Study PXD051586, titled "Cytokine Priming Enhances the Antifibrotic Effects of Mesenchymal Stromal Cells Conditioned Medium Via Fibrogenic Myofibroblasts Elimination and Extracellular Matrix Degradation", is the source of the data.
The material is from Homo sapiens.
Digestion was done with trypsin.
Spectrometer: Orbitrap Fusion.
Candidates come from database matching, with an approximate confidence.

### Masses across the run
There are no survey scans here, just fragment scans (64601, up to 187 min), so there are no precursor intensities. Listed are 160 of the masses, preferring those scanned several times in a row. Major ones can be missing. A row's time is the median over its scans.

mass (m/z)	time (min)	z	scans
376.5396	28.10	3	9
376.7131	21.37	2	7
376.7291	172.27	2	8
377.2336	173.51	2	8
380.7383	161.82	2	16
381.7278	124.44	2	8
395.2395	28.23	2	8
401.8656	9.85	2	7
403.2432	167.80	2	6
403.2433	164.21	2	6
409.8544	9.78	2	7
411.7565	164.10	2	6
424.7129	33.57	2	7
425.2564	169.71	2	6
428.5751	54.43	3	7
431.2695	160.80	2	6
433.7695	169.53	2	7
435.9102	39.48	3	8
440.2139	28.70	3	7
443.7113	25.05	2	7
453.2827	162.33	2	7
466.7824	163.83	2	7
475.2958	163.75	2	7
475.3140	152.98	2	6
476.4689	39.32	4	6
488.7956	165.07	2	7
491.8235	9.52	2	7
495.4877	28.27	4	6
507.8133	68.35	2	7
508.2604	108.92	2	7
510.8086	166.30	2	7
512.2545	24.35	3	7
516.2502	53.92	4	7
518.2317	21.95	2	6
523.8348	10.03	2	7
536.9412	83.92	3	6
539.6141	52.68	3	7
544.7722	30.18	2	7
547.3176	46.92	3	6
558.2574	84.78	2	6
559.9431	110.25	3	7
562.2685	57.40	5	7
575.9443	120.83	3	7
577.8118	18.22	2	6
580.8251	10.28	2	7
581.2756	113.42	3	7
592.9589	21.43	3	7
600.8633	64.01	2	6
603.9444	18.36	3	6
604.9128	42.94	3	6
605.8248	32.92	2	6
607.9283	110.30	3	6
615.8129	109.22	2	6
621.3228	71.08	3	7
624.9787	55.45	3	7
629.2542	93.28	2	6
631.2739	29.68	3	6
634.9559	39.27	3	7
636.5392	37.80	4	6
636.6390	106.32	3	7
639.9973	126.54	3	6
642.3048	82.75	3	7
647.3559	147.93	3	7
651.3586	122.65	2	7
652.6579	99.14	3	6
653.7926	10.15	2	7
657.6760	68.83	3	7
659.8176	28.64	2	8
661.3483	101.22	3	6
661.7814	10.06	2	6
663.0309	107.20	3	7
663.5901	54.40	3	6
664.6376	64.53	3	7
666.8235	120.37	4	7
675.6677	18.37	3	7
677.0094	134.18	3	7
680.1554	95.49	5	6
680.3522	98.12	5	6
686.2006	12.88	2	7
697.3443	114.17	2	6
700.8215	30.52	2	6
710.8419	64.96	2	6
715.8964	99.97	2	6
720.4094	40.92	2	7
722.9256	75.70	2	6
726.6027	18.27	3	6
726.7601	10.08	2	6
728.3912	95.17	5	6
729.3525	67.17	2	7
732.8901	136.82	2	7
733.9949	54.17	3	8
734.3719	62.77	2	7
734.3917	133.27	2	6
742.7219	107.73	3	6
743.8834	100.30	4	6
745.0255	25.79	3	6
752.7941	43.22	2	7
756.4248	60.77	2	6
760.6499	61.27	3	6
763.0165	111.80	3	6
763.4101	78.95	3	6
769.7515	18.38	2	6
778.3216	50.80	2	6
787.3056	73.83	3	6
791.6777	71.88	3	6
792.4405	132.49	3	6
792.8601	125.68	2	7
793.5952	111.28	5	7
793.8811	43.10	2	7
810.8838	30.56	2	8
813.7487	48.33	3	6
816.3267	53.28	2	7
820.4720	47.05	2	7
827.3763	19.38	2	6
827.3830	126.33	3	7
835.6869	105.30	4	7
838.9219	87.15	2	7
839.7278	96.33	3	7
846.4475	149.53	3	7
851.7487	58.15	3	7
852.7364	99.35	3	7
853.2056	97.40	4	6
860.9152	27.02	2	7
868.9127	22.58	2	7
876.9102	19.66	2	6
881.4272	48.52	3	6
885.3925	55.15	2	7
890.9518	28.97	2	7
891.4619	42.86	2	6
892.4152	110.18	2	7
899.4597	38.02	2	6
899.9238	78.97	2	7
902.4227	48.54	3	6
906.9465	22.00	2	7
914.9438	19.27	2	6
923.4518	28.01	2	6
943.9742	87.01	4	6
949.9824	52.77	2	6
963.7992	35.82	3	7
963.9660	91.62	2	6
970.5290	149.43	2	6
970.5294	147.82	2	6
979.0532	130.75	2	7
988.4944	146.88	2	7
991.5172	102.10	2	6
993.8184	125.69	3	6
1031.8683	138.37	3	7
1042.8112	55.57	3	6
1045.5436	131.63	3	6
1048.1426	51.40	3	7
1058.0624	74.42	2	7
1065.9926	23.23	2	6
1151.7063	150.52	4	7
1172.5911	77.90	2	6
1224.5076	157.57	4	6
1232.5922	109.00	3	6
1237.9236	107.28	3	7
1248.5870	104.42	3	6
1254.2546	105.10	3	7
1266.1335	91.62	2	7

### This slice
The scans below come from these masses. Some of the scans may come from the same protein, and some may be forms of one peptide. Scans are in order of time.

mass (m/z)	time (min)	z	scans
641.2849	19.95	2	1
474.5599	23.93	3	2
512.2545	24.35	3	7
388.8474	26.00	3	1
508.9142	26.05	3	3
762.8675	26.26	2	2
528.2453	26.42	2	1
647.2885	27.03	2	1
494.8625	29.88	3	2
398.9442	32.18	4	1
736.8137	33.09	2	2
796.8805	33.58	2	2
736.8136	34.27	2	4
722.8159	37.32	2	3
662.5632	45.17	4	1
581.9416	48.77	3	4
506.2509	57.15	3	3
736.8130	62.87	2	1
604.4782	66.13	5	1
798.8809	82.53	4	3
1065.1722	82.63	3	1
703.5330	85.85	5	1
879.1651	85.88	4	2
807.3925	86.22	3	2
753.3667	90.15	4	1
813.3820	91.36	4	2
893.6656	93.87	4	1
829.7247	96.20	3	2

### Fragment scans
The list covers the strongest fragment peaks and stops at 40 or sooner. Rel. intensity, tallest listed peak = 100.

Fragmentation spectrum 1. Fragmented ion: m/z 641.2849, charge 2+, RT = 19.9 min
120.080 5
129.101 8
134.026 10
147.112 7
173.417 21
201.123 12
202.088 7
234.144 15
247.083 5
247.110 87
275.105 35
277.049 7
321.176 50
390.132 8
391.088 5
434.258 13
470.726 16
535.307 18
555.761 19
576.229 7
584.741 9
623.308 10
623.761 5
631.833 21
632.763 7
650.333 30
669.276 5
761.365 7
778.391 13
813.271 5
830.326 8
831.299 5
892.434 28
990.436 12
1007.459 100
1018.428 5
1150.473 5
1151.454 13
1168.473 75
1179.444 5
Match: IC[Carboxymethyl]DNQDTISSK
Probability correct: 99%
Peak labels:
ion	m/z
y_1	147.11
y_2	234.14
y_3	321.18
y_4	434.26
y_5	535.31
y_6	650.33
y_7	778.39
y_8	892.43
y_9	1007.46
y_10	1168.47
y_10²⁺	584.74
b_2	275.11
b_3	390.13
y_1-H2O	129.10
y_7-NH3	761.37
y_9-NH3	990.44
y_10-H2O	1150.47
y_10-NH3	1151.45
y_10-NH3²⁺	576.23
a_2	247.11
precursor-NH3²⁺	632.76
int IS	201.12
int C[Carboxymethyl]D	277.05
int C[Carboxymethyl]DN	391.09

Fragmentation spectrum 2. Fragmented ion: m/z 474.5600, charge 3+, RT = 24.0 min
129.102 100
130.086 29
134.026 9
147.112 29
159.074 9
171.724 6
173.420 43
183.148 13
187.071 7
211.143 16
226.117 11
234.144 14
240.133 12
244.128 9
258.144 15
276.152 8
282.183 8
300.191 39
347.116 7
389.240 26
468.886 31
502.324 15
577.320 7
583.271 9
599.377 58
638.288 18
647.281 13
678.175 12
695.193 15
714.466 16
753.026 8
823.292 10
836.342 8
Match: KEC[Carboxymethyl]C[Carboxymethyl]DKPLLEK
Probability correct: 99%
Peak labels:
ion	m/z
y_1	147.11
y_2	276.15
y_3	389.24
y_4	502.32
y_5	599.38
y_5²⁺	300.19
y_10²⁺	647.28
b_2	258.14
b_5	695.19
b_6	823.29
b_10²⁺	638.29
y_1-H2O	129.10
y_1-NH3	130.09
b_2-H2O	240.13
b_5-NH3	678.18
precursor-NH3³⁺	468.89
int PL-CO	183.15
int PL	211.14
int DK	244.13

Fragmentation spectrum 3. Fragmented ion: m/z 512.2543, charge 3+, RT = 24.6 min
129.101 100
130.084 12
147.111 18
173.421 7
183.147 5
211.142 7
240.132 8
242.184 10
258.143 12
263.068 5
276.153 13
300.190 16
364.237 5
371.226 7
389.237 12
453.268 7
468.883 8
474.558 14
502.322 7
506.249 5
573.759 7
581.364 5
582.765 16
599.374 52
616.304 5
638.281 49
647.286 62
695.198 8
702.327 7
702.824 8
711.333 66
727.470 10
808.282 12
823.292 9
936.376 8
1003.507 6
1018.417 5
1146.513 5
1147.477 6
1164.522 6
Relative to scan 2, the neutral mass is about 113.08 Da heavier. Recurring here: that scan's y_1, y_2, y_3, y_4, y_5, y_5²⁺ and y_10²⁺. Moved by the same mass: scan 2's b_2 to 371.23 (b_3 here), b_5 to 808.28 (b_6 here), b_6 to 936.38 (b_7 here).
Match: LKEC[Carboxymethyl]C[Carboxymethyl]DKPLLEK
Probability correct: 99%
Peak labels:
ion	m/z
y_1	147.11
y_2	276.15
y_3	389.24
y_4	502.32
y_5	599.37
y_5²⁺	300.19
y_6	727.47
y_6²⁺	364.24
y_8	1003.51
y_9	1164.52
y_9²⁺	582.77
y_10²⁺	647.29
y_11²⁺	711.33
y_11³⁺	474.56
b_2	242.18
b_3	371.23
b_6	808.28
b_7	936.38
b_9	1146.51
b_9²⁺	573.76
y_1-H2O	129.10
y_1-NH3	130.08
y_2-H2O	258.14
y_5-H2O	581.36
y_10-H2O²⁺	638.28
y_11-H2O²⁺	702.33
y_11-NH3²⁺	702.82
precursor-H2O³⁺	506.25
int PL-CO	183.15
int PL	211.14
int PLLE	453.27

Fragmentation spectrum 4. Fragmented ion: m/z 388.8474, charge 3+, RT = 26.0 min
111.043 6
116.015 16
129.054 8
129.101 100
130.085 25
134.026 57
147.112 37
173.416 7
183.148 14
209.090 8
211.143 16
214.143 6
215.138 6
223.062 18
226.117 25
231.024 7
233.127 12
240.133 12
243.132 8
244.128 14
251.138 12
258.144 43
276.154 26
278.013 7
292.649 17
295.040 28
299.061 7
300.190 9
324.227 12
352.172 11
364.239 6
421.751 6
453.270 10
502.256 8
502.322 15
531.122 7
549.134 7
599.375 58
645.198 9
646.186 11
Against scan 2, the neutral mass is about 257.14 Da lighter. Shared peaks include scan 2's y_1, y_2, y_4, y_5 and y_5²⁺.
Match: C[Carboxymethyl]C[Carboxymethyl]DKPLLEK
Probability correct: 99%
Peak labels:
ion	m/z
y_1	147.11
y_2	276.15
y_4	502.32
y_5	599.38
y_5²⁺	300.19
y_6²⁺	364.24
y_7²⁺	421.75
y_8²⁺	502.26
y_1-H2O	129.10
y_1-NH3	130.09
y_2-H2O	258.14
b_4-NH3	549.13
b_5-H2O	645.20
b_5-NH3	646.19
a_1	134.03
a_2	295.04
int PL-CO	183.15
int PL	211.14
int LE-CO	215.14
int LE	243.13
int DK	244.13
int PLL	324.23
int PLLE	453.27

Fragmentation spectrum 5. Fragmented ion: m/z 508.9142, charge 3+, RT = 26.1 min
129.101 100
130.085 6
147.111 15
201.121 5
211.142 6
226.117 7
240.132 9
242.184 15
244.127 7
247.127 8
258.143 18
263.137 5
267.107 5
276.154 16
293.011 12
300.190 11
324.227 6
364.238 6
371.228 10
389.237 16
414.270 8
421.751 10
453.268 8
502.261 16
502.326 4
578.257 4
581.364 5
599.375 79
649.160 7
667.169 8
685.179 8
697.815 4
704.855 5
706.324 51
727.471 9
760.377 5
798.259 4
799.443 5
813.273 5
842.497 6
Relative to scan 3, the neutral mass is about 10.02 Da lighter. The peaks in common include that scan's y_1, y_2, y_3, y_4, y_5, y_5²⁺, y_6 and y_6²⁺. Moved by the same mass, divided by the ion's charge: scan 3's b_6 to 798.26, y_11²⁺ to 706.32.
Match: LKEC[Trioxidation]C[Carboxymethyl]DKPLLEK
Probability correct: 90%
Peak labels:
ion	m/z
y_1	147.11
y_2	276.15
y_3	389.24
y_4	502.33
y_5	599.38
y_5²⁺	300.19
y_6	727.47
y_6²⁺	364.24
y_7	842.50
y_7²⁺	421.75
y_8²⁺	502.26
y_11²⁺	706.32
b_2	242.18
b_3	371.23
b_6	798.26
y_1-H2O	129.10
y_1-NH3	130.09
y_2-H2O	258.14
y_5-H2O	581.36
y_11-NH3²⁺	697.82
int PL	211.14
int DK	244.13
int PLL	324.23
int PLLE	453.27

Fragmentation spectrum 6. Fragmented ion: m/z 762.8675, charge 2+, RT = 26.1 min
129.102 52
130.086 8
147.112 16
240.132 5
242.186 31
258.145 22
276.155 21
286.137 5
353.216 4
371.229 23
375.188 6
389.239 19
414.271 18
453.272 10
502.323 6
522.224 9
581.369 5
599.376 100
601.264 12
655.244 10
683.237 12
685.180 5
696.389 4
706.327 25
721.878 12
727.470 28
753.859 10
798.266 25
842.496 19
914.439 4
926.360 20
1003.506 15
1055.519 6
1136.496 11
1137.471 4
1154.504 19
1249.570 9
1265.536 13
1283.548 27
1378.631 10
Same neutral mass as scan 5, in a different charge state and at about the same time. Recurring here: that scan's y_1, y_2, y_3, y_4, y_5, y_6, y_7 and y_11²⁺.
Match: LKEC[Trioxidation]C[Carboxymethyl]DKPLLEK
Probability correct: 90%
Peak labels:
ion	m/z
y_1	147.11
y_2	276.16
y_3	389.24
y_4	502.32
y_5	599.38
y_6	727.47
y_7	842.50
y_8	1003.51
y_9	1154.50
y_10	1283.55
y_11²⁺	706.33
b_2	242.19
b_3	371.23
b_4	522.22
b_5	683.24
b_6	798.27
b_7	926.36
b_9	1136.50
b_10	1249.57
b_11	1378.63
y_1-H2O	129.10
y_1-NH3	130.09
y_2-H2O	258.15
y_5-H2O	581.37
y_9-NH3	1137.47
y_10-H2O	1265.54
b_3-H2O	353.22
a_5	655.24
precursor-H2O²⁺	753.86
int PLLE	453.27

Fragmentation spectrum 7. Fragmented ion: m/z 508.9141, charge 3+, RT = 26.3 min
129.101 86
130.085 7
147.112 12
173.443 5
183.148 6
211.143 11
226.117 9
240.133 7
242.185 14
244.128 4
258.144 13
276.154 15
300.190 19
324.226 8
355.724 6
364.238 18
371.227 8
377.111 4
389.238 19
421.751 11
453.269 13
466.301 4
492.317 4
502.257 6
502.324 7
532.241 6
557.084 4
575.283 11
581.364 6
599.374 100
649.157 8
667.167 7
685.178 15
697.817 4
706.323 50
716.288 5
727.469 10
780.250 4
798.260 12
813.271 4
The same neutral mass as scan 6, at another charge and at about the same time. A modification may sit on another residue here, which would move the fragments between the two sites. The peaks in common include scan 6's b_6, y_1, y_2, y_3, y_4, y_5, y_6 and y_11²⁺.
Match: LKEC[Carboxymethyl]C[Trioxidation]DKPLLEK
Probability correct: 90%
Peak labels:
ion	m/z
y_1	147.11
y_2	276.15
y_3	389.24
y_4	502.32
y_5	599.37
y_5²⁺	300.19
y_6	727.47
y_6²⁺	364.24
y_7²⁺	421.75
y_11²⁺	706.32
b_2	242.19
b_3	371.23
b_4	532.24
b_6	798.26
y_1-H2O	129.10
y_1-NH3	130.09
y_2-H2O	258.14
y_5-H2O	581.36
y_6-NH3²⁺	355.72
b_6-H2O	780.25
int PL-CO	183.15
int PL	211.14
int DK	244.13
int PLL	324.23
int PLLE	453.27
int EC[Carboxymethyl]C[Trioxidation]D	557.08

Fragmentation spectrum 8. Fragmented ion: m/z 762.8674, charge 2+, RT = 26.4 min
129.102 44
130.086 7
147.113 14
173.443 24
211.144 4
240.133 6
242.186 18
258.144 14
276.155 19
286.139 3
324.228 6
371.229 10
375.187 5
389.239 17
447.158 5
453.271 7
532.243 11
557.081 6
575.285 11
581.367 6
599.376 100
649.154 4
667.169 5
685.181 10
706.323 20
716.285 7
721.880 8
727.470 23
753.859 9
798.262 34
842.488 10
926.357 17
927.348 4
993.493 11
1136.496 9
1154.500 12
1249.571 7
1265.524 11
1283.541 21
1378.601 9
Same precursor as scan 6 and at about the same time. A modification may sit on another residue here, which would move the fragments between the two sites. Shared peaks include that scan's y_2, y_3, y_5, y_6, y_7, y_9, y_10 and y_11²⁺.
Match: LKEC[Carboxymethyl]C[Trioxidation]DKPLLEK
Probability correct: 90%
Peak labels:
ion	m/z
y_1	147.11
y_2	276.16
y_3	389.24
y_5	599.38
y_6	727.47
y_7	842.49
y_8	993.49
y_9	1154.50
y_10	1283.54
y_11²⁺	706.32
b_2	242.19
b_3	371.23
b_4	532.24
b_6	798.26
b_7	926.36
b_9	1136.50
b_10	1249.57
y_1-H2O	129.10
y_1-NH3	130.09
y_2-H2O	258.14
y_5-H2O	581.37
y_10-H2O	1265.52
precursor-H2O²⁺	753.86
int PL	211.14
int PLL	324.23
int PLLE	453.27
int EC[Carboxymethyl]C[Trioxidation]D	557.08

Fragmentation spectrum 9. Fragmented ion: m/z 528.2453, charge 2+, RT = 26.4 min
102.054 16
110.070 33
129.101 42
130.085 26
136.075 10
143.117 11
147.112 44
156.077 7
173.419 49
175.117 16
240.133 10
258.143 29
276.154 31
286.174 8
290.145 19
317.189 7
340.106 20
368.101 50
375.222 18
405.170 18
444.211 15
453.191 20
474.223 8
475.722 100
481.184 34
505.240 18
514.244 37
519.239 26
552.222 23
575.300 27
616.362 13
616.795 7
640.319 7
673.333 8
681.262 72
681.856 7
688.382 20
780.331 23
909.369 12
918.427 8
Match: S[Dehydrated]HC[Carboxymethyl]IAEVEK
Probability correct: 85%
Competing matches: none of these [15%]
Peak labels:
ion	m/z
y_1	147.11
y_2	276.15
y_3	375.22
y_5	575.30
y_6	688.38
b_3	368.10
b_4	481.18
b_5	552.22
b_6	681.26
b_7	780.33
b_8	909.37
y_1-H2O	129.10
y_1-NH3	130.09
y_2-H2O	258.14
a_3	340.11
a_4	453.19
precursor-H2O²⁺	519.24
immonium E	102.05
immonium H	110.07

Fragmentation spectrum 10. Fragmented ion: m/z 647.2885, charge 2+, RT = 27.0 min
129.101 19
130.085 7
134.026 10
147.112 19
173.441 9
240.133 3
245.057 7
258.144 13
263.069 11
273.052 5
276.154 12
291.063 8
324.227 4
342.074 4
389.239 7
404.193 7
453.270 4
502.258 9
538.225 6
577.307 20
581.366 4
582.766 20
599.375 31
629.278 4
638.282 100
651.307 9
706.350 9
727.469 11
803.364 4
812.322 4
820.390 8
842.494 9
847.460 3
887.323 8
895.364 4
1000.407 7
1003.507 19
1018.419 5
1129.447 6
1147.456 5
Relative to scan 2, this peptide measures about 128.10 Da lighter. The peaks in common include scan 2's y_1, y_2, y_3 and y_5.
Match: EC[Carboxymethyl]C[Carboxymethyl]DKPLLEK
Probability correct: 99%
Peak labels:
ion	m/z
y_1	147.11
y_2	276.15
y_3	389.24
y_5	599.38
y_6	727.47
y_7	842.49
y_8	1003.51
y_8²⁺	502.26
y_9²⁺	582.77
b_2	291.06
b_8	1018.42
b_9	1147.46
y_1-H2O	129.10
y_1-NH3	130.09
y_2-H2O	258.14
y_5-H2O	581.37
b_2-H2O	273.05
b_7-H2O	887.32
b_8-H2O	1000.41
b_9-H2O	1129.45
a_2	263.07
precursor-H2O²⁺	638.28
int PLL	324.23
int PLLE	453.27

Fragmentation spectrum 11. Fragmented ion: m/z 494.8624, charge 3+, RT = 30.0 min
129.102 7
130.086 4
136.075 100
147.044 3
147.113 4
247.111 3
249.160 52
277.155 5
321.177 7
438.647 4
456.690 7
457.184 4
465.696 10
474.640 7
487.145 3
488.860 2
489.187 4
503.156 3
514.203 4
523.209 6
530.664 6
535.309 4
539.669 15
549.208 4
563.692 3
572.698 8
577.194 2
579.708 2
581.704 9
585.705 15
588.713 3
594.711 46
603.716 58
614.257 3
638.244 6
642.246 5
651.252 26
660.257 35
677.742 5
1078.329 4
Against scan 1, the neutral mass is about 201.01 Da heavier. Shared peaks include scan 1's y_1, y_3 and y_5.
Match: YIC[Carboxymethyl]DNQDTISSK, carrying a calcium ion in place of two protons (+37.947 Da) at an undetermined site
Probability correct: 90%
Peak labels:
ion	m/z
y_1	147.11
y_3	321.18
y_5	535.31
y_8²⁺	465.70
y_9²⁺	523.21
y_10²⁺	603.72
y_11²⁺	660.26
b_2	277.16
y_1-H2O	129.10
y_1-NH3	130.09
y_8-H2O²⁺	456.69
y_8-NH3²⁺	457.18
y_9-H2O²⁺	514.20
y_10-H2O²⁺	594.71
y_11-H2O²⁺	651.25
a_2	249.16
precursor-H2O³⁺	488.86
precursor-NH3³⁺	489.19
immonium Y	136.08

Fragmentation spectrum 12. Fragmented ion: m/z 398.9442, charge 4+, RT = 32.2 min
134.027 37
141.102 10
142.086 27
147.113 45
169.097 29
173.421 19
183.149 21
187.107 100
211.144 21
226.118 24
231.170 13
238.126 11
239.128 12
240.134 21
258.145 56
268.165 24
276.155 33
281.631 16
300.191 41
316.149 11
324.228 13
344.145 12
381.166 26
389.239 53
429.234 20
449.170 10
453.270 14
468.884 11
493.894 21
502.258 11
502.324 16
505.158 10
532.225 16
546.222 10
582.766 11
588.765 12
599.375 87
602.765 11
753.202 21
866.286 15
Relative to scan 3, this peptide measures about 58.01 Da heavier. Shared peaks include scan 3's y_1, y_2, y_3, y_4, y_5 and y_9²⁺. Shifted by that mass, divided by the ion's charge: that scan's b_2 to 300.19, b_3 to 429.23, b_6 to 866.29, b_9²⁺ to 602.77, y_11³⁺ to 493.89.
Match: LK[Carboxymethyl]EC[Carboxymethyl]C[Carboxymethyl]DKPLLEK
Probability correct: 70%
Competing matches: none of these [30%]
Peak labels:
ion	m/z
y_1	147.11
y_2	276.16
y_3	389.24
y_4	502.32
y_5	599.38
y_8²⁺	502.26
y_9²⁺	582.77
y_11³⁺	493.89
b_2	300.19
b_3	429.23
b_6	866.29
b_8²⁺	546.22
b_9²⁺	602.77
y_2-H2O	258.15
b_2-NH3²⁺	142.09
int PL-CO	183.15
int PL	211.14
int K[Carboxymethyl]E	316.15
int PLL	324.23
int PLLE	453.27

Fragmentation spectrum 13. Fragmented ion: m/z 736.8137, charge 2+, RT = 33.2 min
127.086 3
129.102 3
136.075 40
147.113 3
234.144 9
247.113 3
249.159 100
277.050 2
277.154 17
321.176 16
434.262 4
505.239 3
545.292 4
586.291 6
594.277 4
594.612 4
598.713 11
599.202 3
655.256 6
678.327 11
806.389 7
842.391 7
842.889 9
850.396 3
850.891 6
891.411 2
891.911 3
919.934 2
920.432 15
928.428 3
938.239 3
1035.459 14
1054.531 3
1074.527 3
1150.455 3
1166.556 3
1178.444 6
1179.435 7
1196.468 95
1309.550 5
Relative to scan 11, the neutral mass is about 9.95 Da lighter. The peaks in common include that scan's b_2, y_1 and y_3.
Match: YIC[Carboxymethyl]DNQDT[Formyl]ISSK
Probability correct: 90%
Peak labels:
ion	m/z
y_1	147.11
y_2	234.14
y_3	321.18
y_4	434.26
y_6	678.33
y_7	806.39
y_8	920.43
y_9	1035.46
y_10	1196.47
y_11	1309.55
b_2	277.15
y_1-H2O	129.10
y_5-H2O	545.29
y_10-H2O	1178.44
y_10-NH3	1179.44
a_2	249.16
int C[Carboxymethyl]D	277.05
immonium Y	136.08

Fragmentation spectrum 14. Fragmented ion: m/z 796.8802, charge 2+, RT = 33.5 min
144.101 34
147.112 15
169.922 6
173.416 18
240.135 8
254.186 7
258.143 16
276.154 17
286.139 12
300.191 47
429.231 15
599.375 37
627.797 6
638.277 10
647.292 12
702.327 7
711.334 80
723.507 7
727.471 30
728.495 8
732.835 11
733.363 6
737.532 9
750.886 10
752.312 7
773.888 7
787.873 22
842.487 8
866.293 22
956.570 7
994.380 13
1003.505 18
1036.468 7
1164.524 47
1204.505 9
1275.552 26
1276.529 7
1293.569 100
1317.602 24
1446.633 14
Against scan 3, the neutral mass is about 58.00 Da heavier. The peaks in common include that scan's y_1, y_2, y_5, y_6, y_8, y_9 and y_10²⁺. Moved by the same mass: that scan's b_2 to 300.19, b_3 to 429.23, b_6 to 866.29, b_7 to 994.38, b_9 to 1204.51.
Match: LK[Carboxymethyl]EC[Carboxymethyl]C[Carboxymethyl]DKPLLEK
Probability correct: 50%
Competing matches: none of these [50%]
Peak labels:
ion	m/z
y_1	147.11
y_2	276.15
y_5	599.38
y_6	727.47
y_7	842.49
y_8	1003.51
y_9	1164.52
y_10	1293.57
y_10²⁺	647.29
b_2	300.19
b_3	429.23
b_6	866.29
b_7	994.38
b_9	1204.51
b_10	1317.60
b_11	1446.63
y_2-H2O	258.14
y_10-H2O	1275.55
y_10-NH3	1276.53
y_10-H2O²⁺	638.28
precursor-H2O²⁺	787.87

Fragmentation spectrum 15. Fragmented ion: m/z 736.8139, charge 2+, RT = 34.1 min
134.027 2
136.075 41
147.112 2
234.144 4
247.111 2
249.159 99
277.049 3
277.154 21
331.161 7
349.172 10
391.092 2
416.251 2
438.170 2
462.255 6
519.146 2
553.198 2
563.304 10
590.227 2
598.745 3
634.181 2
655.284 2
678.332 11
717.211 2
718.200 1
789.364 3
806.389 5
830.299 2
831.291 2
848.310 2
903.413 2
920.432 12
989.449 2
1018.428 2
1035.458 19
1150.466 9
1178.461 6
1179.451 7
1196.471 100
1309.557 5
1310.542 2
Same precursor as scan 13. A modification may sit on another residue here, which would move the fragments between the two sites. Recurring here: that scan's y_1, y_2, y_6, y_7, y_8, y_9, y_10 and y_11.
Match: YIC[Carboxymethyl]DNQDTIS[Formyl]SK
Probability correct: 85%
Competing matches: none of these [15%]
Peak labels:
ion	m/z
y_1	147.11
y_2	234.14
y_3	349.17
y_4	462.26
y_5	563.30
y_6	678.33
y_7	806.39
y_8	920.43
y_9	1035.46
y_10	1196.47
y_10²⁺	598.75
y_11	1309.56
y_11²⁺	655.28
b_2	277.15
b_3	438.17
b_4	553.20
y_3-H2O	331.16
y_7-NH3	789.36
y_8-NH3	903.41
y_9-NH3	1018.43
y_10-H2O	1178.46
y_10-NH3	1179.45
y_10-NH3²⁺	590.23
a_2	249.16
int C[Carboxymethyl]D	277.05
int C[Carboxymethyl]DN	391.09
int C[Carboxymethyl]DNQ	519.15
immonium Y	136.08

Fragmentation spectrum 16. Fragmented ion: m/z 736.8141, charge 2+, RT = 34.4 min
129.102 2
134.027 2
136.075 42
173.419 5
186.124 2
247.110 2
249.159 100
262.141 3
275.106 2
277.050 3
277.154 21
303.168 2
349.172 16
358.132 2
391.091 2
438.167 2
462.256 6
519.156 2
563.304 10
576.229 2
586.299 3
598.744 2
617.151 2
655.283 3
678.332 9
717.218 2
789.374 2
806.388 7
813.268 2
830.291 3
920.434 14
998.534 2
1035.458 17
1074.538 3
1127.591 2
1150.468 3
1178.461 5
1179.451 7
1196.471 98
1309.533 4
Same precursor as scan 15 and at about the same time. A modification may sit on another residue here, which would move the fragments between the two sites. Recurring here: scan 15's y_5, y_6, y_7, y_8, y_9, y_10, y_10²⁺ and y_11²⁺.
Match: YIC[Carboxymethyl]DNQDTISS[Formyl]K
Probability correct: 85%
Competing matches: YIC[Carboxymethyl]DNQDTIS[Formyl]SK [5%]
Positional isomers that this scan does not fully resolve.
Peak labels, taking the likeliest candidate:
ion	m/z
y_2	262.14
y_3	349.17
y_4	462.26
y_5	563.30
y_6	678.33
y_7	806.39
y_8	920.43
y_9	1035.46
y_10	1196.47
y_10²⁺	598.74
y_11²⁺	655.28
b_2	277.15
b_3	438.17
y_1-H2O	129.10
y_7-NH3	789.37
y_10-H2O	1178.46
y_10-NH3	1179.45
a_2	249.16
int IC[Carboxymethyl]-CO	247.11
int IC[Carboxymethyl]	275.11
int C[Carboxymethyl]D	277.05
int C[Carboxymethyl]DN	391.09
immonium Y	136.08

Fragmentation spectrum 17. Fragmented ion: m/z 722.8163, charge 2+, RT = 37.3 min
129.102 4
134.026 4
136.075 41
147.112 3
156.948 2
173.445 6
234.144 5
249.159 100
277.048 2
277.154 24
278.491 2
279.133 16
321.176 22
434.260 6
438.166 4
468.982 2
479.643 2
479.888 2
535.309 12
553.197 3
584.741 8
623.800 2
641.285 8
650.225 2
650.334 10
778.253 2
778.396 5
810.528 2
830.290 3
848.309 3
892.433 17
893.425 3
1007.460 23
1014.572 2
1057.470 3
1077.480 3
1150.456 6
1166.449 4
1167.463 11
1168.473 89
Compared with scan 13, this peptide measures about 27.99 Da lighter. The peaks in common include that scan's b_2, y_1, y_2, y_3 and y_4. Shifted by that mass: that scan's y_6 to 650.33, y_7 to 778.40, y_8 to 892.43, y_9 to 1007.46, y_10 to 1168.47.
Match: YIC[Carboxymethyl]DNQDTISSK
Probability correct: 99%
Peak labels:
ion	m/z
y_1	147.11
y_2	234.14
y_3	321.18
y_4	434.26
y_5	535.31
y_6	650.33
y_7	778.40
y_8	892.43
y_9	1007.46
y_10	1168.47
y_10²⁺	584.74
y_11²⁺	641.29
b_2	277.15
b_3	438.17
b_4	553.20
y_1-H2O	129.10
y_10-H2O	1150.46
a_2	249.16
int C[Carboxymethyl]D	277.05
immonium Y	136.08

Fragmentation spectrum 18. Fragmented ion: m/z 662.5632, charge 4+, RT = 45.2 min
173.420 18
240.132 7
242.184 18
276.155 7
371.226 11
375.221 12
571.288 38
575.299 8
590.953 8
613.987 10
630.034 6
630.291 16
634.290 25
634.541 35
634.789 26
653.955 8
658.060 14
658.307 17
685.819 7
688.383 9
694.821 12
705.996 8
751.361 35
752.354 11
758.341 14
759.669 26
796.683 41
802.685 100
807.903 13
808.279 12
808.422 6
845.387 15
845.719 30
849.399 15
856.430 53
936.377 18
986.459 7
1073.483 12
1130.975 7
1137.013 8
Compared with scan 3, this peptide measures about 1112.48 Da heavier. Recurring here: scan 3's b_2, b_3, b_6, b_7 and y_2. Moved by the same mass, divided by the ion's charge: that scan's y_5²⁺ to 856.43 (y_14²⁺ here), y_11³⁺ to 845.39 (y_20³⁺ here).
Match: LKEC[Carboxymethyl]C[Carboxymethyl]DKPLLEK[Carboxymethyl]SHC[Carboxymethyl]IAEVEK
Probability correct: 75%
Competing matches: none of these [25%]
Peak labels:
ion	m/z
y_2	276.16
y_3	375.22
y_5	575.30
y_6	688.38
y_7	849.40
y_8	986.46
y_9	1073.48
y_10²⁺	630.29
y_12²⁺	751.36
y_13²⁺	807.90
y_14²⁺	856.43
y_14³⁺	571.29
y_15³⁺	613.99
y_17³⁺	706.00
y_18³⁺	759.67
y_19³⁺	802.69
y_20³⁺	845.39
y_20⁴⁺	634.29
b_2	242.18
b_3	371.23
b_6	808.28
b_7	936.38
b_11²⁺	694.82
b_15³⁺	653.96
b_18²⁺	1137.01
b_18³⁺	758.34
b_11-H2O²⁺	685.82
precursor-H2O⁴⁺	658.06
precursor-NH3⁴⁺	658.31
y_20⁴⁺ M+1	634.54
y_20⁴⁺ M+2	634.79
y_20³⁺ M+1	845.72

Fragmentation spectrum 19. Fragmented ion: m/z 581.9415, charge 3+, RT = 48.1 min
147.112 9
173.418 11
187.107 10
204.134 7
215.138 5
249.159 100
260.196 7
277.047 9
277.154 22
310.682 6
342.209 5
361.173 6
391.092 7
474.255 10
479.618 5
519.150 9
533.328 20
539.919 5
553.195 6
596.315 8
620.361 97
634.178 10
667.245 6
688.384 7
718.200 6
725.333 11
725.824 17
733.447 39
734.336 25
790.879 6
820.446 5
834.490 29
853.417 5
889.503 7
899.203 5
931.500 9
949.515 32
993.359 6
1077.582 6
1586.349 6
Relative to scan 17, the neutral mass is about 299.18 Da heavier. Recurring here: that scan's b_2, b_4 and y_1. Shifted by that mass: scan 17's y_2 to 533.33 (y_4 here), y_3 to 620.36 (y_5 here), y_4 to 733.45 (y_6 here), y_5 to 834.49 (y_7 here), y_6 to 949.52 (y_8 here).
Match: YIC[Carboxymethyl]DNQDTISSK[Carboxymethyl]LK
Probability correct: 75%
Competing matches: none of these [25%]
Peak labels:
ion	m/z
y_1	147.11
y_2	260.20
y_4	533.33
y_5	620.36
y_5²⁺	310.68
y_6	733.45
y_7	834.49
y_8	949.52
y_9	1077.58
y_10²⁺	596.32
y_12²⁺	734.34
y_13²⁺	790.88
b_2	277.15
b_4	553.20
b_5	667.25
y_3-NH3²⁺	215.14
y_8-H2O	931.50
y_12-H2O²⁺	725.33
y_12-NH3²⁺	725.82
b_8-H2O	993.36
a_2	249.16
int C[Carboxymethyl]D	277.05
int SSK[Carboxymethyl]	361.17
int C[Carboxymethyl]DN	391.09
int ISSK[Carboxymethyl]	474.26
int C[Carboxymethyl]DNQ	519.15

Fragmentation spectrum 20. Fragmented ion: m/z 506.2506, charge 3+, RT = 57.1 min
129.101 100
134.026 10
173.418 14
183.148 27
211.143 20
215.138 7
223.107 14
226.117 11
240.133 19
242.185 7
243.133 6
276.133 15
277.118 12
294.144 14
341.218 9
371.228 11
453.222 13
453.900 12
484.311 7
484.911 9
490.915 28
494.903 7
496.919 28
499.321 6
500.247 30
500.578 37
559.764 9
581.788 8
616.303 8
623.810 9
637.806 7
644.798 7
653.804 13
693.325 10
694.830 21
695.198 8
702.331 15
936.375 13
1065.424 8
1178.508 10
Match: unknown

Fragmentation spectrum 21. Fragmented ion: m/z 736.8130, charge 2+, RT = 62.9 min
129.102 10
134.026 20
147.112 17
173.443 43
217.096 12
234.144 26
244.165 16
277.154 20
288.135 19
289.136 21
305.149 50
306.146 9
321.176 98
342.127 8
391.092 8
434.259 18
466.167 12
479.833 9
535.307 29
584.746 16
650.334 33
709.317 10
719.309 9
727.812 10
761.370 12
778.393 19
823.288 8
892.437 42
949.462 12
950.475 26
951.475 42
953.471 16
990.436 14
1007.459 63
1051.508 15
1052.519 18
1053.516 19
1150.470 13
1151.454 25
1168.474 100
The same precursor as scan 13, but 30 min later. A modification may sit on another residue here, which would move the fragments between the two sites. The peaks in common include that scan's y_1, y_2, y_3 and y_4.
Match: [Formyl]-YIC[Carboxymethyl]DNQDTISSK
Probability correct: 75%
Competing matches: none of these [25%]
Peak labels:
ion	m/z
y_1	147.11
y_2	234.14
y_3	321.18
y_4	434.26
y_5	535.31
y_6	650.33
y_7	778.39
y_8	892.44
y_9	1007.46
y_10	1168.47
y_10²⁺	584.75
b_2	305.15
b_3	466.17
b_6	823.29
y_1-H2O	129.10
y_7-NH3	761.37
y_9-NH3	990.44
y_10-H2O	1150.47
y_10-NH3	1151.45
a_2	277.15
precursor-H2O²⁺	727.81
int C[Carboxymethyl]DN	391.09

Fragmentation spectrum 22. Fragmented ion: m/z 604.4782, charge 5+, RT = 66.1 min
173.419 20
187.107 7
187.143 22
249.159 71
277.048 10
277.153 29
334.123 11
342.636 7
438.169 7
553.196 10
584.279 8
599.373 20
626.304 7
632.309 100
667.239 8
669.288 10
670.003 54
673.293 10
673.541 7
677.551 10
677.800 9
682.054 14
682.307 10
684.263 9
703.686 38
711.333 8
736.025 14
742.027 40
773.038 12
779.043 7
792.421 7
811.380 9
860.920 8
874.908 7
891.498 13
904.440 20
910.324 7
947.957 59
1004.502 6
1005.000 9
Match: YIC[Carboxymethyl]DNQDTISSK[Carboxymethyl]LKEC[Carboxymethyl]C[Carboxymethyl]DKPLLEK
Probability correct: 45%
Competing matches: YIC[Carboxymethyl]DNQDTISSKLKEC[Carboxymethyl]C[Carboxymethyl]DK[Carboxymethyl]PLLEK [15%]; YIC[Carboxymethyl]DNQDTISSKLK[Carboxymethyl]EC[Carboxymethyl]C[Carboxymethyl]DKPLLEK [15%]; none of these [25%]
Positional isomers that this scan does not fully resolve.
Peak labels, taking the likeliest candidate:
ion	m/z
y_5	599.37
y_11²⁺	711.33
y_13²⁺	860.92
y_14²⁺	904.44
y_15²⁺	947.96
y_15³⁺	632.31
y_16²⁺	1004.50
y_16³⁺	670.00
y_17³⁺	703.69
y_18³⁺	742.03
b_2	277.15
b_3	438.17
b_4	553.20
b_5	667.24
b_7	910.32
a_2	249.16
int C[Carboxymethyl]D	277.05
y_16²⁺ M+1	1005.00

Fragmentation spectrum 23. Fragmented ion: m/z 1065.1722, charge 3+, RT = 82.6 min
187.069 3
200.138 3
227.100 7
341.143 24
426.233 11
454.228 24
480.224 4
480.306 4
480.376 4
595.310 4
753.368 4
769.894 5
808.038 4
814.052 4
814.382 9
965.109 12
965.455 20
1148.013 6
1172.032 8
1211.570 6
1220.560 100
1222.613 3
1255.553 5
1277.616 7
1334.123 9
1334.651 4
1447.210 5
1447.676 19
Match: DAIPENLPPLTADFAEDKDVC[Carboxymethyl]KNYQEAK at M+1
Probability correct: 90%
Peak labels:
ion	m/z
y_10	1255.55
y_20²⁺	1172.03
y_21²⁺	1220.56
y_23²⁺	1334.12
b_2	187.07
b_7	753.37
y_2-H2O	200.14
y_21-H2O²⁺	1211.57
b_21-H2O²⁺	1148.01
int PE	227.10
int PEN	341.14
int IPEN	454.23

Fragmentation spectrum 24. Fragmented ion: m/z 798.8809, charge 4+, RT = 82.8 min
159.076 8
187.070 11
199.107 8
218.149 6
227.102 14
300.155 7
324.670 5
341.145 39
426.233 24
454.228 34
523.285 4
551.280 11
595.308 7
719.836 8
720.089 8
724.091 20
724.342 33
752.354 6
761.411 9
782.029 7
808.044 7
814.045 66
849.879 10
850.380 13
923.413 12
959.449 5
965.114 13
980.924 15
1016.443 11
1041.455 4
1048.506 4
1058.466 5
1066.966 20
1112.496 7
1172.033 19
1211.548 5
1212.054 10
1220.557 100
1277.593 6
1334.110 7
Match: DAIPENLPPLTADFAEDKDVC[Carboxymethyl]KNYQEAK
Probability correct: 90%
Peak labels:
ion	m/z
y_2	218.15
y_6	752.35
y_8	1041.46
y_14²⁺	849.88
y_15²⁺	923.41
y_16²⁺	980.92
y_17²⁺	1016.44
y_18²⁺	1066.97
y_20²⁺	1172.03
y_21²⁺	1220.56
y_21³⁺	814.05
y_23²⁺	1334.11
y_25³⁺	965.11
y_25⁴⁺	724.09
b_2	187.07
b_3	300.16
y_18-NH3²⁺	1058.47
y_21-H2O²⁺	1211.55
b_22-H2O²⁺	1212.05
a_2	159.08
int PE-CO	199.11
int PE	227.10
int PEN	341.15
int IPEN	454.23
int PENLP	551.28
int PPLTAD	595.31
y_25⁴⁺ M+1	724.34
y_14²⁺ M+1	850.38

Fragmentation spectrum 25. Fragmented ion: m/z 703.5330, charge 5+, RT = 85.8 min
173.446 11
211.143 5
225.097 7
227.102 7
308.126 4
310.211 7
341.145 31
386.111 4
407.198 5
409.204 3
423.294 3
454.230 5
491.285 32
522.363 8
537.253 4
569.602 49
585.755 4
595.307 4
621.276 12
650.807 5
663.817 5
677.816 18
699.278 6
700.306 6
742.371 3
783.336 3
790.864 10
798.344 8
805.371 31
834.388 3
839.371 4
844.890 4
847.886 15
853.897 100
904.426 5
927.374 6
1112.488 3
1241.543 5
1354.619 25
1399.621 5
Match: SHC[Carboxymethyl]IAEVEKDAIPENLPPLTADFAEDKDVC[Carboxymethyl]K
Probability correct: 99%
Peak labels:
ion	m/z
y_2	308.13
y_3	407.20
y_9	1112.49
y_12²⁺	700.31
y_14²⁺	805.37
y_14³⁺	537.25
y_15²⁺	853.90
y_15³⁺	569.60
b_2	225.10
b_3	386.11
b_6	699.28
b_7	798.34
b_8	927.37
b_10²⁺	585.76
b_11	1241.54
b_11²⁺	621.28
b_12	1354.62
b_12²⁺	677.82
b_14²⁺	790.86
b_15²⁺	847.89
b_16²⁺	904.43
y_15-H2O²⁺	844.89
b_15-NH3²⁺	839.37
int IP	211.14
int PE	227.10
int PEN	341.15
int IPEN	454.23
int PPLTAD	595.31

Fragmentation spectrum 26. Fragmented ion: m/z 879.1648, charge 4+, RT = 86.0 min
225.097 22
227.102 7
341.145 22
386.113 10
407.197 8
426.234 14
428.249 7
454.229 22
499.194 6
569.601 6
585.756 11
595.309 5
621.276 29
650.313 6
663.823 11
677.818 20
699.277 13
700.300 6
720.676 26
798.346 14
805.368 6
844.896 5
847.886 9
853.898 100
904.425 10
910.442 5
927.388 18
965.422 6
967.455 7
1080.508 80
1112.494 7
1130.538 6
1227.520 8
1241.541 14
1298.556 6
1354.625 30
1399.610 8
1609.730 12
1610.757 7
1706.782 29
Same neutral mass as scan 25, at another charge and at about the same time. Shared peaks include scan 25's b_15²⁺, b_16²⁺, y_3, y_9, y_12²⁺, y_14²⁺, y_15²⁺ and y_15³⁺.
Match: SHC[Carboxymethyl]IAEVEKDAIPENLPPLTADFAEDKDVC[Carboxymethyl]K
Probability correct: 99%
Peak labels:
ion	m/z
y_3	407.20
y_5	650.31
y_8	965.42
y_9	1112.49
y_10	1227.52
y_11	1298.56
y_12	1399.61
y_12²⁺	700.30
y_14	1609.73
y_14²⁺	805.37
y_15	1706.78
y_15²⁺	853.90
y_15³⁺	569.60
y_16²⁺	910.44
y_17²⁺	967.46
y_19²⁺	1080.51
y_19³⁺	720.68
b_2	225.10
b_3	386.11
b_4	499.19
b_6	699.28
b_7	798.35
b_8	927.39
b_10²⁺	585.76
b_11	1241.54
b_11²⁺	621.28
b_12	1354.63
b_12²⁺	677.82
b_15²⁺	847.89
b_16²⁺	904.43
y_15-H2O²⁺	844.90
int PE	227.10
int PEN	341.15
int KDAI	428.25
int IPEN	454.23
int PPLTAD	595.31

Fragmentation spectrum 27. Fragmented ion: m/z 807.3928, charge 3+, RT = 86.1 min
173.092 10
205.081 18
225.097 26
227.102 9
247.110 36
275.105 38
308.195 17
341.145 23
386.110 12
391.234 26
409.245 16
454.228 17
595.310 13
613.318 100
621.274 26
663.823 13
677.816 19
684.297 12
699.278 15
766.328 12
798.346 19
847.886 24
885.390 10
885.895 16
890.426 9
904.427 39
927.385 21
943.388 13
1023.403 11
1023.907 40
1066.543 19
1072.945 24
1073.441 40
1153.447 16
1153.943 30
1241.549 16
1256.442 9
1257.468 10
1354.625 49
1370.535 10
Against scan 25, the neutral mass is about 1093.47 Da lighter. Recurring here: scan 25's b_7, b_8, b_11, b_11²⁺, b_12, b_12²⁺, b_15²⁺ and b_16²⁺.
Match: SHC[Carboxymethyl]IAEVEKDAIPENLPPLTAD
Probability correct: 90%
Peak labels:
ion	m/z
y_2	205.08
y_6	613.32
y_10	1066.54
b_2	225.10
b_3	386.11
b_6	699.28
b_7	798.35
b_8	927.39
b_11	1241.55
b_11²⁺	621.27
b_12	1354.63
b_12²⁺	677.82
b_15²⁺	847.89
b_16²⁺	904.43
y_6-H2O	595.31
int TA	173.09
int PE	227.10
int C[Carboxymethyl]I-CO	247.11
int C[Carboxymethyl]I	275.11
int LPP	308.20
int PEN	341.15
int PPLT	409.25
int IPEN	454.23

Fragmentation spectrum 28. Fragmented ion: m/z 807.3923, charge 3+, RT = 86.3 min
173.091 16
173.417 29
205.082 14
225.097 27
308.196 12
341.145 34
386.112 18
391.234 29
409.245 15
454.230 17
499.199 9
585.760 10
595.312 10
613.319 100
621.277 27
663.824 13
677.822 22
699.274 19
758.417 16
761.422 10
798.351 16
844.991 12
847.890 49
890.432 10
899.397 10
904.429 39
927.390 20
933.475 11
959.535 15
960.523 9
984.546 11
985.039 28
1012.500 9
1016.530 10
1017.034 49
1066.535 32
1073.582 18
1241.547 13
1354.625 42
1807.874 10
The same precursor as scan 27 and at about the same time. The peaks in common include that scan's b_11²⁺, b_12, b_12²⁺, b_15²⁺, b_16²⁺, y_2, y_6 and y_10.
Match: SHC[Carboxymethyl]IAEVEKDAIPENLPPLTAD
Probability correct: 99%
Peak labels:
ion	m/z
y_2	205.08
y_6	613.32
y_10	1066.54
b_2	225.10
b_3	386.11
b_4	499.20
b_6	699.27
b_7	798.35
b_8	927.39
b_10²⁺	585.76
b_11	1241.55
b_11²⁺	621.28
b_12	1354.63
b_12²⁺	677.82
b_15²⁺	847.89
b_16	1807.87
b_16²⁺	904.43
y_6-H2O	595.31
a_8	899.40
int TA	173.09
int LPP	308.20
int PEN	341.15
int PPLT	409.25
int IPEN	454.23

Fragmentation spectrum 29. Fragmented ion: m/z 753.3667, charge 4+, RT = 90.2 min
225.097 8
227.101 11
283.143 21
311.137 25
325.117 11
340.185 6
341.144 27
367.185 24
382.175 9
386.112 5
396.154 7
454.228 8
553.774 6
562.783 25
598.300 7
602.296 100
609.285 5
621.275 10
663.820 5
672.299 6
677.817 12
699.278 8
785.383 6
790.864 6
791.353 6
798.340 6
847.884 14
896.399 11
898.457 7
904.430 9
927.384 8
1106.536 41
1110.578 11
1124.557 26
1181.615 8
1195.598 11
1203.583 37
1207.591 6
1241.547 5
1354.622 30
Against scan 25, this peptide measures about 503.19 Da lighter. Shared peaks include scan 25's b_8, b_11, b_11²⁺, b_12, b_12²⁺, b_14²⁺, b_15²⁺ and b_16²⁺. Moved by the same mass, divided by the ion's charge: scan 25's y_9 to 609.29 (y_5 here), y_14²⁺ to 553.77 (y_10²⁺ here), y_15²⁺ to 602.30 (y_11²⁺ here).
Match: SHC[Carboxymethyl]IAEVEKDAIPENLPPLTADFAEDK
Probability correct: 99%
Peak labels:
ion	m/z
y_5	609.29
y_8	896.40
y_10	1106.54
y_10²⁺	553.77
y_11	1203.58
y_11²⁺	602.30
b_2	225.10
b_3	386.11
b_6	699.28
b_7	798.34
b_8	927.38
b_11	1241.55
b_11²⁺	621.28
b_12	1354.62
b_12²⁺	677.82
b_14²⁺	790.86
b_15²⁺	847.88
b_16²⁺	904.43
int PE	227.10
int IPE	340.19
int PEN	341.14
int IPEN	454.23

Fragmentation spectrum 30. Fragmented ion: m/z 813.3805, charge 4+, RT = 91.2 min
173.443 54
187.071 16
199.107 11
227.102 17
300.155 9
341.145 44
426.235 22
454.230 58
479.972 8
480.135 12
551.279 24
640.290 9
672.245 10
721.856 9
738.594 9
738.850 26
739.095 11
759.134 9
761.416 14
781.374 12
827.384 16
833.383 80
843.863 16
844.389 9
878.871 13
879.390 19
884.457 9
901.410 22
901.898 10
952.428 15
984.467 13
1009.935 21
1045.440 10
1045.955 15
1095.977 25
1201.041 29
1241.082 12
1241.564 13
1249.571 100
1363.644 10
Match: DAIPENLPPLTADFAEDKDVC[Carboxymethyl]K[Carboxymethyl]NYQEAK
Probability correct: 15%
Competing matches: DAIPENLPPLTADFAEDK[Carboxymethyl]DVC[Carboxymethyl]KNYQEAK [15%]; none of these [70%]
Positional isomers that this scan does not fully resolve.
Peak labels, taking the likeliest candidate:
ion	m/z
y_15²⁺	952.43
y_16²⁺	1009.94
y_17²⁺	1045.44
y_18²⁺	1095.98
y_20²⁺	1201.04
y_21²⁺	1249.57
y_21³⁺	833.38
y_25³⁺	984.47
y_25⁴⁺	738.59
b_2	187.07
b_3	300.16
b_6	640.29
b_22-H2O²⁺	1241.08
b_22-NH3²⁺	1241.56
int PE-CO	199.11
int PE	227.10
int PEN	341.15
int IPEN	454.23
int PENLP	551.28
y_25⁴⁺ M+1	738.85
y_25⁴⁺ M+2	739.10

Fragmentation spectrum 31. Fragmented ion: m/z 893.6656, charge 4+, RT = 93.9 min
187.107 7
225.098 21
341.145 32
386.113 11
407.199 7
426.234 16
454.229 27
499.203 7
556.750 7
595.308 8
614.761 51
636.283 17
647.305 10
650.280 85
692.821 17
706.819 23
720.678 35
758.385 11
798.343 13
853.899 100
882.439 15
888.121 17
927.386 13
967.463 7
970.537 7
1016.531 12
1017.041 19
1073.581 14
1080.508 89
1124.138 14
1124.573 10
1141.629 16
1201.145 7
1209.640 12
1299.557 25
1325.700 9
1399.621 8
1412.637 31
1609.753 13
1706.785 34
Match: SHC[Carboxymethyl]IAEVEK[Carboxymethyl]DAIPENLPPLTADFAEDKDVC[Carboxymethyl]K
Probability correct: 40%
Competing matches: none of these [60%]
Peak labels:
ion	m/z
y_3	407.20
y_9²⁺	556.75
y_12	1399.62
y_14	1609.75
y_15	1706.79
y_15²⁺	853.90
y_17²⁺	967.46
y_19²⁺	1080.51
y_19³⁺	720.68
y_20³⁺	758.39
y_23³⁺	882.44
b_2	225.10
b_3	386.11
b_4	499.20
b_7	798.34
b_8	927.39
b_10²⁺	614.76
b_11	1299.56
b_11²⁺	650.28
b_12	1412.64
b_12²⁺	706.82
int PEN	341.15
int IPEN	454.23
int PPLTAD	595.31

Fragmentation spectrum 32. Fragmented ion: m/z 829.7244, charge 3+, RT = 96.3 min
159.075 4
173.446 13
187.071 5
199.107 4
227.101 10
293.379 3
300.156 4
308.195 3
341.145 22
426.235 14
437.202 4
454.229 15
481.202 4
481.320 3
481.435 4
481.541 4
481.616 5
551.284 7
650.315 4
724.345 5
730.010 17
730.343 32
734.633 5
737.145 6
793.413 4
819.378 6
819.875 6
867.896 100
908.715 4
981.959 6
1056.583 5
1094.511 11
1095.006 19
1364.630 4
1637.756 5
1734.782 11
Match: DAIPENLPPLT[Formyl]ADFAEDKDVC[Carboxymethyl]K
Probability correct: 35%
Competing matches: none of these [65%]
Peak labels:
ion	m/z
y_5	650.32
y_14	1637.76
y_14²⁺	819.38
y_15	1734.78
y_15²⁺	867.90
y_19²⁺	1094.51
y_19³⁺	730.01
b_2	187.07
b_3	300.16
a_2	159.08
int LPP	308.20
int PEN	341.15
int IPEN	454.23
int PENLP	551.28
y_19³⁺ M+1	730.34
y_14²⁺ M+1	819.88
y_19²⁺ M+1	1095.01

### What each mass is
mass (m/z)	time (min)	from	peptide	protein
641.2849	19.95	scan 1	IC[Carboxymethyl]DNQDTISSK	ALB of Bos taurus, a contaminant
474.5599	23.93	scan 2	KEC[Carboxymethyl]C[Carboxymethyl]DKPLLEK	ALB of Bos taurus, a contaminant
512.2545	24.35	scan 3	LKEC[Carboxymethyl]C[Carboxymethyl]DKPLLEK	ALB of Bos taurus, a contaminant
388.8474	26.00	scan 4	C[Carboxymethyl]C[Carboxymethyl]DKPLLEK	ALB of Bos taurus, a contaminant
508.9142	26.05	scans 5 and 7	LKEC[Trioxidation]C[Carboxymethyl]DKPLLEK	ALB of Bos taurus, a contaminant
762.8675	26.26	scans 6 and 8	LKEC[Trioxidation]C[Carboxymethyl]DKPLLEK	ALB of Bos taurus, a contaminant
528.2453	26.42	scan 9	S[Dehydrated]HC[Carboxymethyl]IAEVEK	ALB of Bos taurus, a contaminant
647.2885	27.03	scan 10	EC[Carboxymethyl]C[Carboxymethyl]DKPLLEK	ALB of Bos taurus, a contaminant
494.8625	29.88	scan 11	YIC[Carboxymethyl]DNQDTISSK + a calcium ion in place of two protons (+37.947 Da) (site open)	ALB of Bos taurus, a contaminant
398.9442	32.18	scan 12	LK[Carboxymethyl]EC[Carboxymethyl]C[Carboxymethyl]DKPLLEK (uncertain)	ALB of Bos taurus, a contaminant, if the peptide is right
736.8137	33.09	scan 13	YIC[Carboxymethyl]DNQDT[Formyl]ISSK	ALB of Bos taurus, a contaminant
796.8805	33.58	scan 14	LK[Carboxymethyl]EC[Carboxymethyl]C[Carboxymethyl]DKPLLEK (uncertain)	ALB of Bos taurus, a contaminant, if the peptide is right
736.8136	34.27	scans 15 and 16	YIC[Carboxymethyl]DNQDTIS[Formyl]SK	ALB of Bos taurus, a contaminant
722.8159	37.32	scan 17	YIC[Carboxymethyl]DNQDTISSK	ALB of Bos taurus, a contaminant
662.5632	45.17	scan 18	LKEC[Carboxymethyl]C[Carboxymethyl]DKPLLEK[Carboxymethyl]SHC[Carboxymethyl]IAEVEK (uncertain)	ALB of Bos taurus, a contaminant, if the peptide is right
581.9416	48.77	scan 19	YIC[Carboxymethyl]DNQDTISSK[Carboxymethyl]LK (uncertain)	ALB of Bos taurus, a contaminant, if the peptide is right
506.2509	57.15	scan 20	unknown	-
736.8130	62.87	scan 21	[Formyl]-YIC[Carboxymethyl]DNQDTISSK (uncertain)	ALB of Bos taurus, a contaminant, if the peptide is right
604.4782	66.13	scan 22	YIC[Carboxymethyl]DNQDTISSK[Carboxymethyl]LKEC[Carboxymethyl]C[Carboxymethyl]DKPLLEK (only a guess)	ALB of Bos taurus, a contaminant, if the peptide is right
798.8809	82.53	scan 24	DAIPENLPPLTADFAEDKDVC[Carboxymethyl]KNYQEAK	ALB of Bos taurus, a contaminant
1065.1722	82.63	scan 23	DAIPENLPPLTADFAEDKDVC[Carboxymethyl]KNYQEAK at M+1	ALB of Bos taurus, a contaminant
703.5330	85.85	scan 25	SHC[Carboxymethyl]IAEVEKDAIPENLPPLTADFAEDKDVC[Carboxymethyl]K	ALB of Bos taurus, a contaminant
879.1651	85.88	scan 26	SHC[Carboxymethyl]IAEVEKDAIPENLPPLTADFAEDKDVC[Carboxymethyl]K	ALB of Bos taurus, a contaminant
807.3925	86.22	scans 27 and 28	SHC[Carboxymethyl]IAEVEKDAIPENLPPLTAD	ALB of Bos taurus, a contaminant
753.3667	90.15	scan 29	SHC[Carboxymethyl]IAEVEKDAIPENLPPLTADFAEDK	ALB of Bos taurus, a contaminant
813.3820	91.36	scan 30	DAIPENLPPLTADFAEDKDVC[Carboxymethyl]K[Carboxymethyl]NYQEAK (only a guess)	ALB of Bos taurus, a contaminant, if the peptide is right
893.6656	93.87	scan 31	SHC[Carboxymethyl]IAEVEK[Carboxymethyl]DAIPENLPPLTADFAEDKDVC[Carboxymethyl]K (only a guess)	ALB of Bos taurus, a contaminant, if the peptide is right
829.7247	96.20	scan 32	DAIPENLPPLT[Formyl]ADFAEDKDVC[Carboxymethyl]K (only a guess)	ALB of Bos taurus, a contaminant, if the peptide is right

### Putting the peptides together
- Scans 1, 2, 3, 4, 5, 6, 7, 8, 9, 10, 11, 13, 15, 16, 17, 23, 24, 25, 26, 27, 28 and 29: 11 peptides of Albumin (ALB, P02769, Bos taurus), a common contaminant. These scans cover residues 286-346 of its 607 residues. Scans 12, 14, 18, 19, 21, 22, 30, 31 and 32 may belong here too.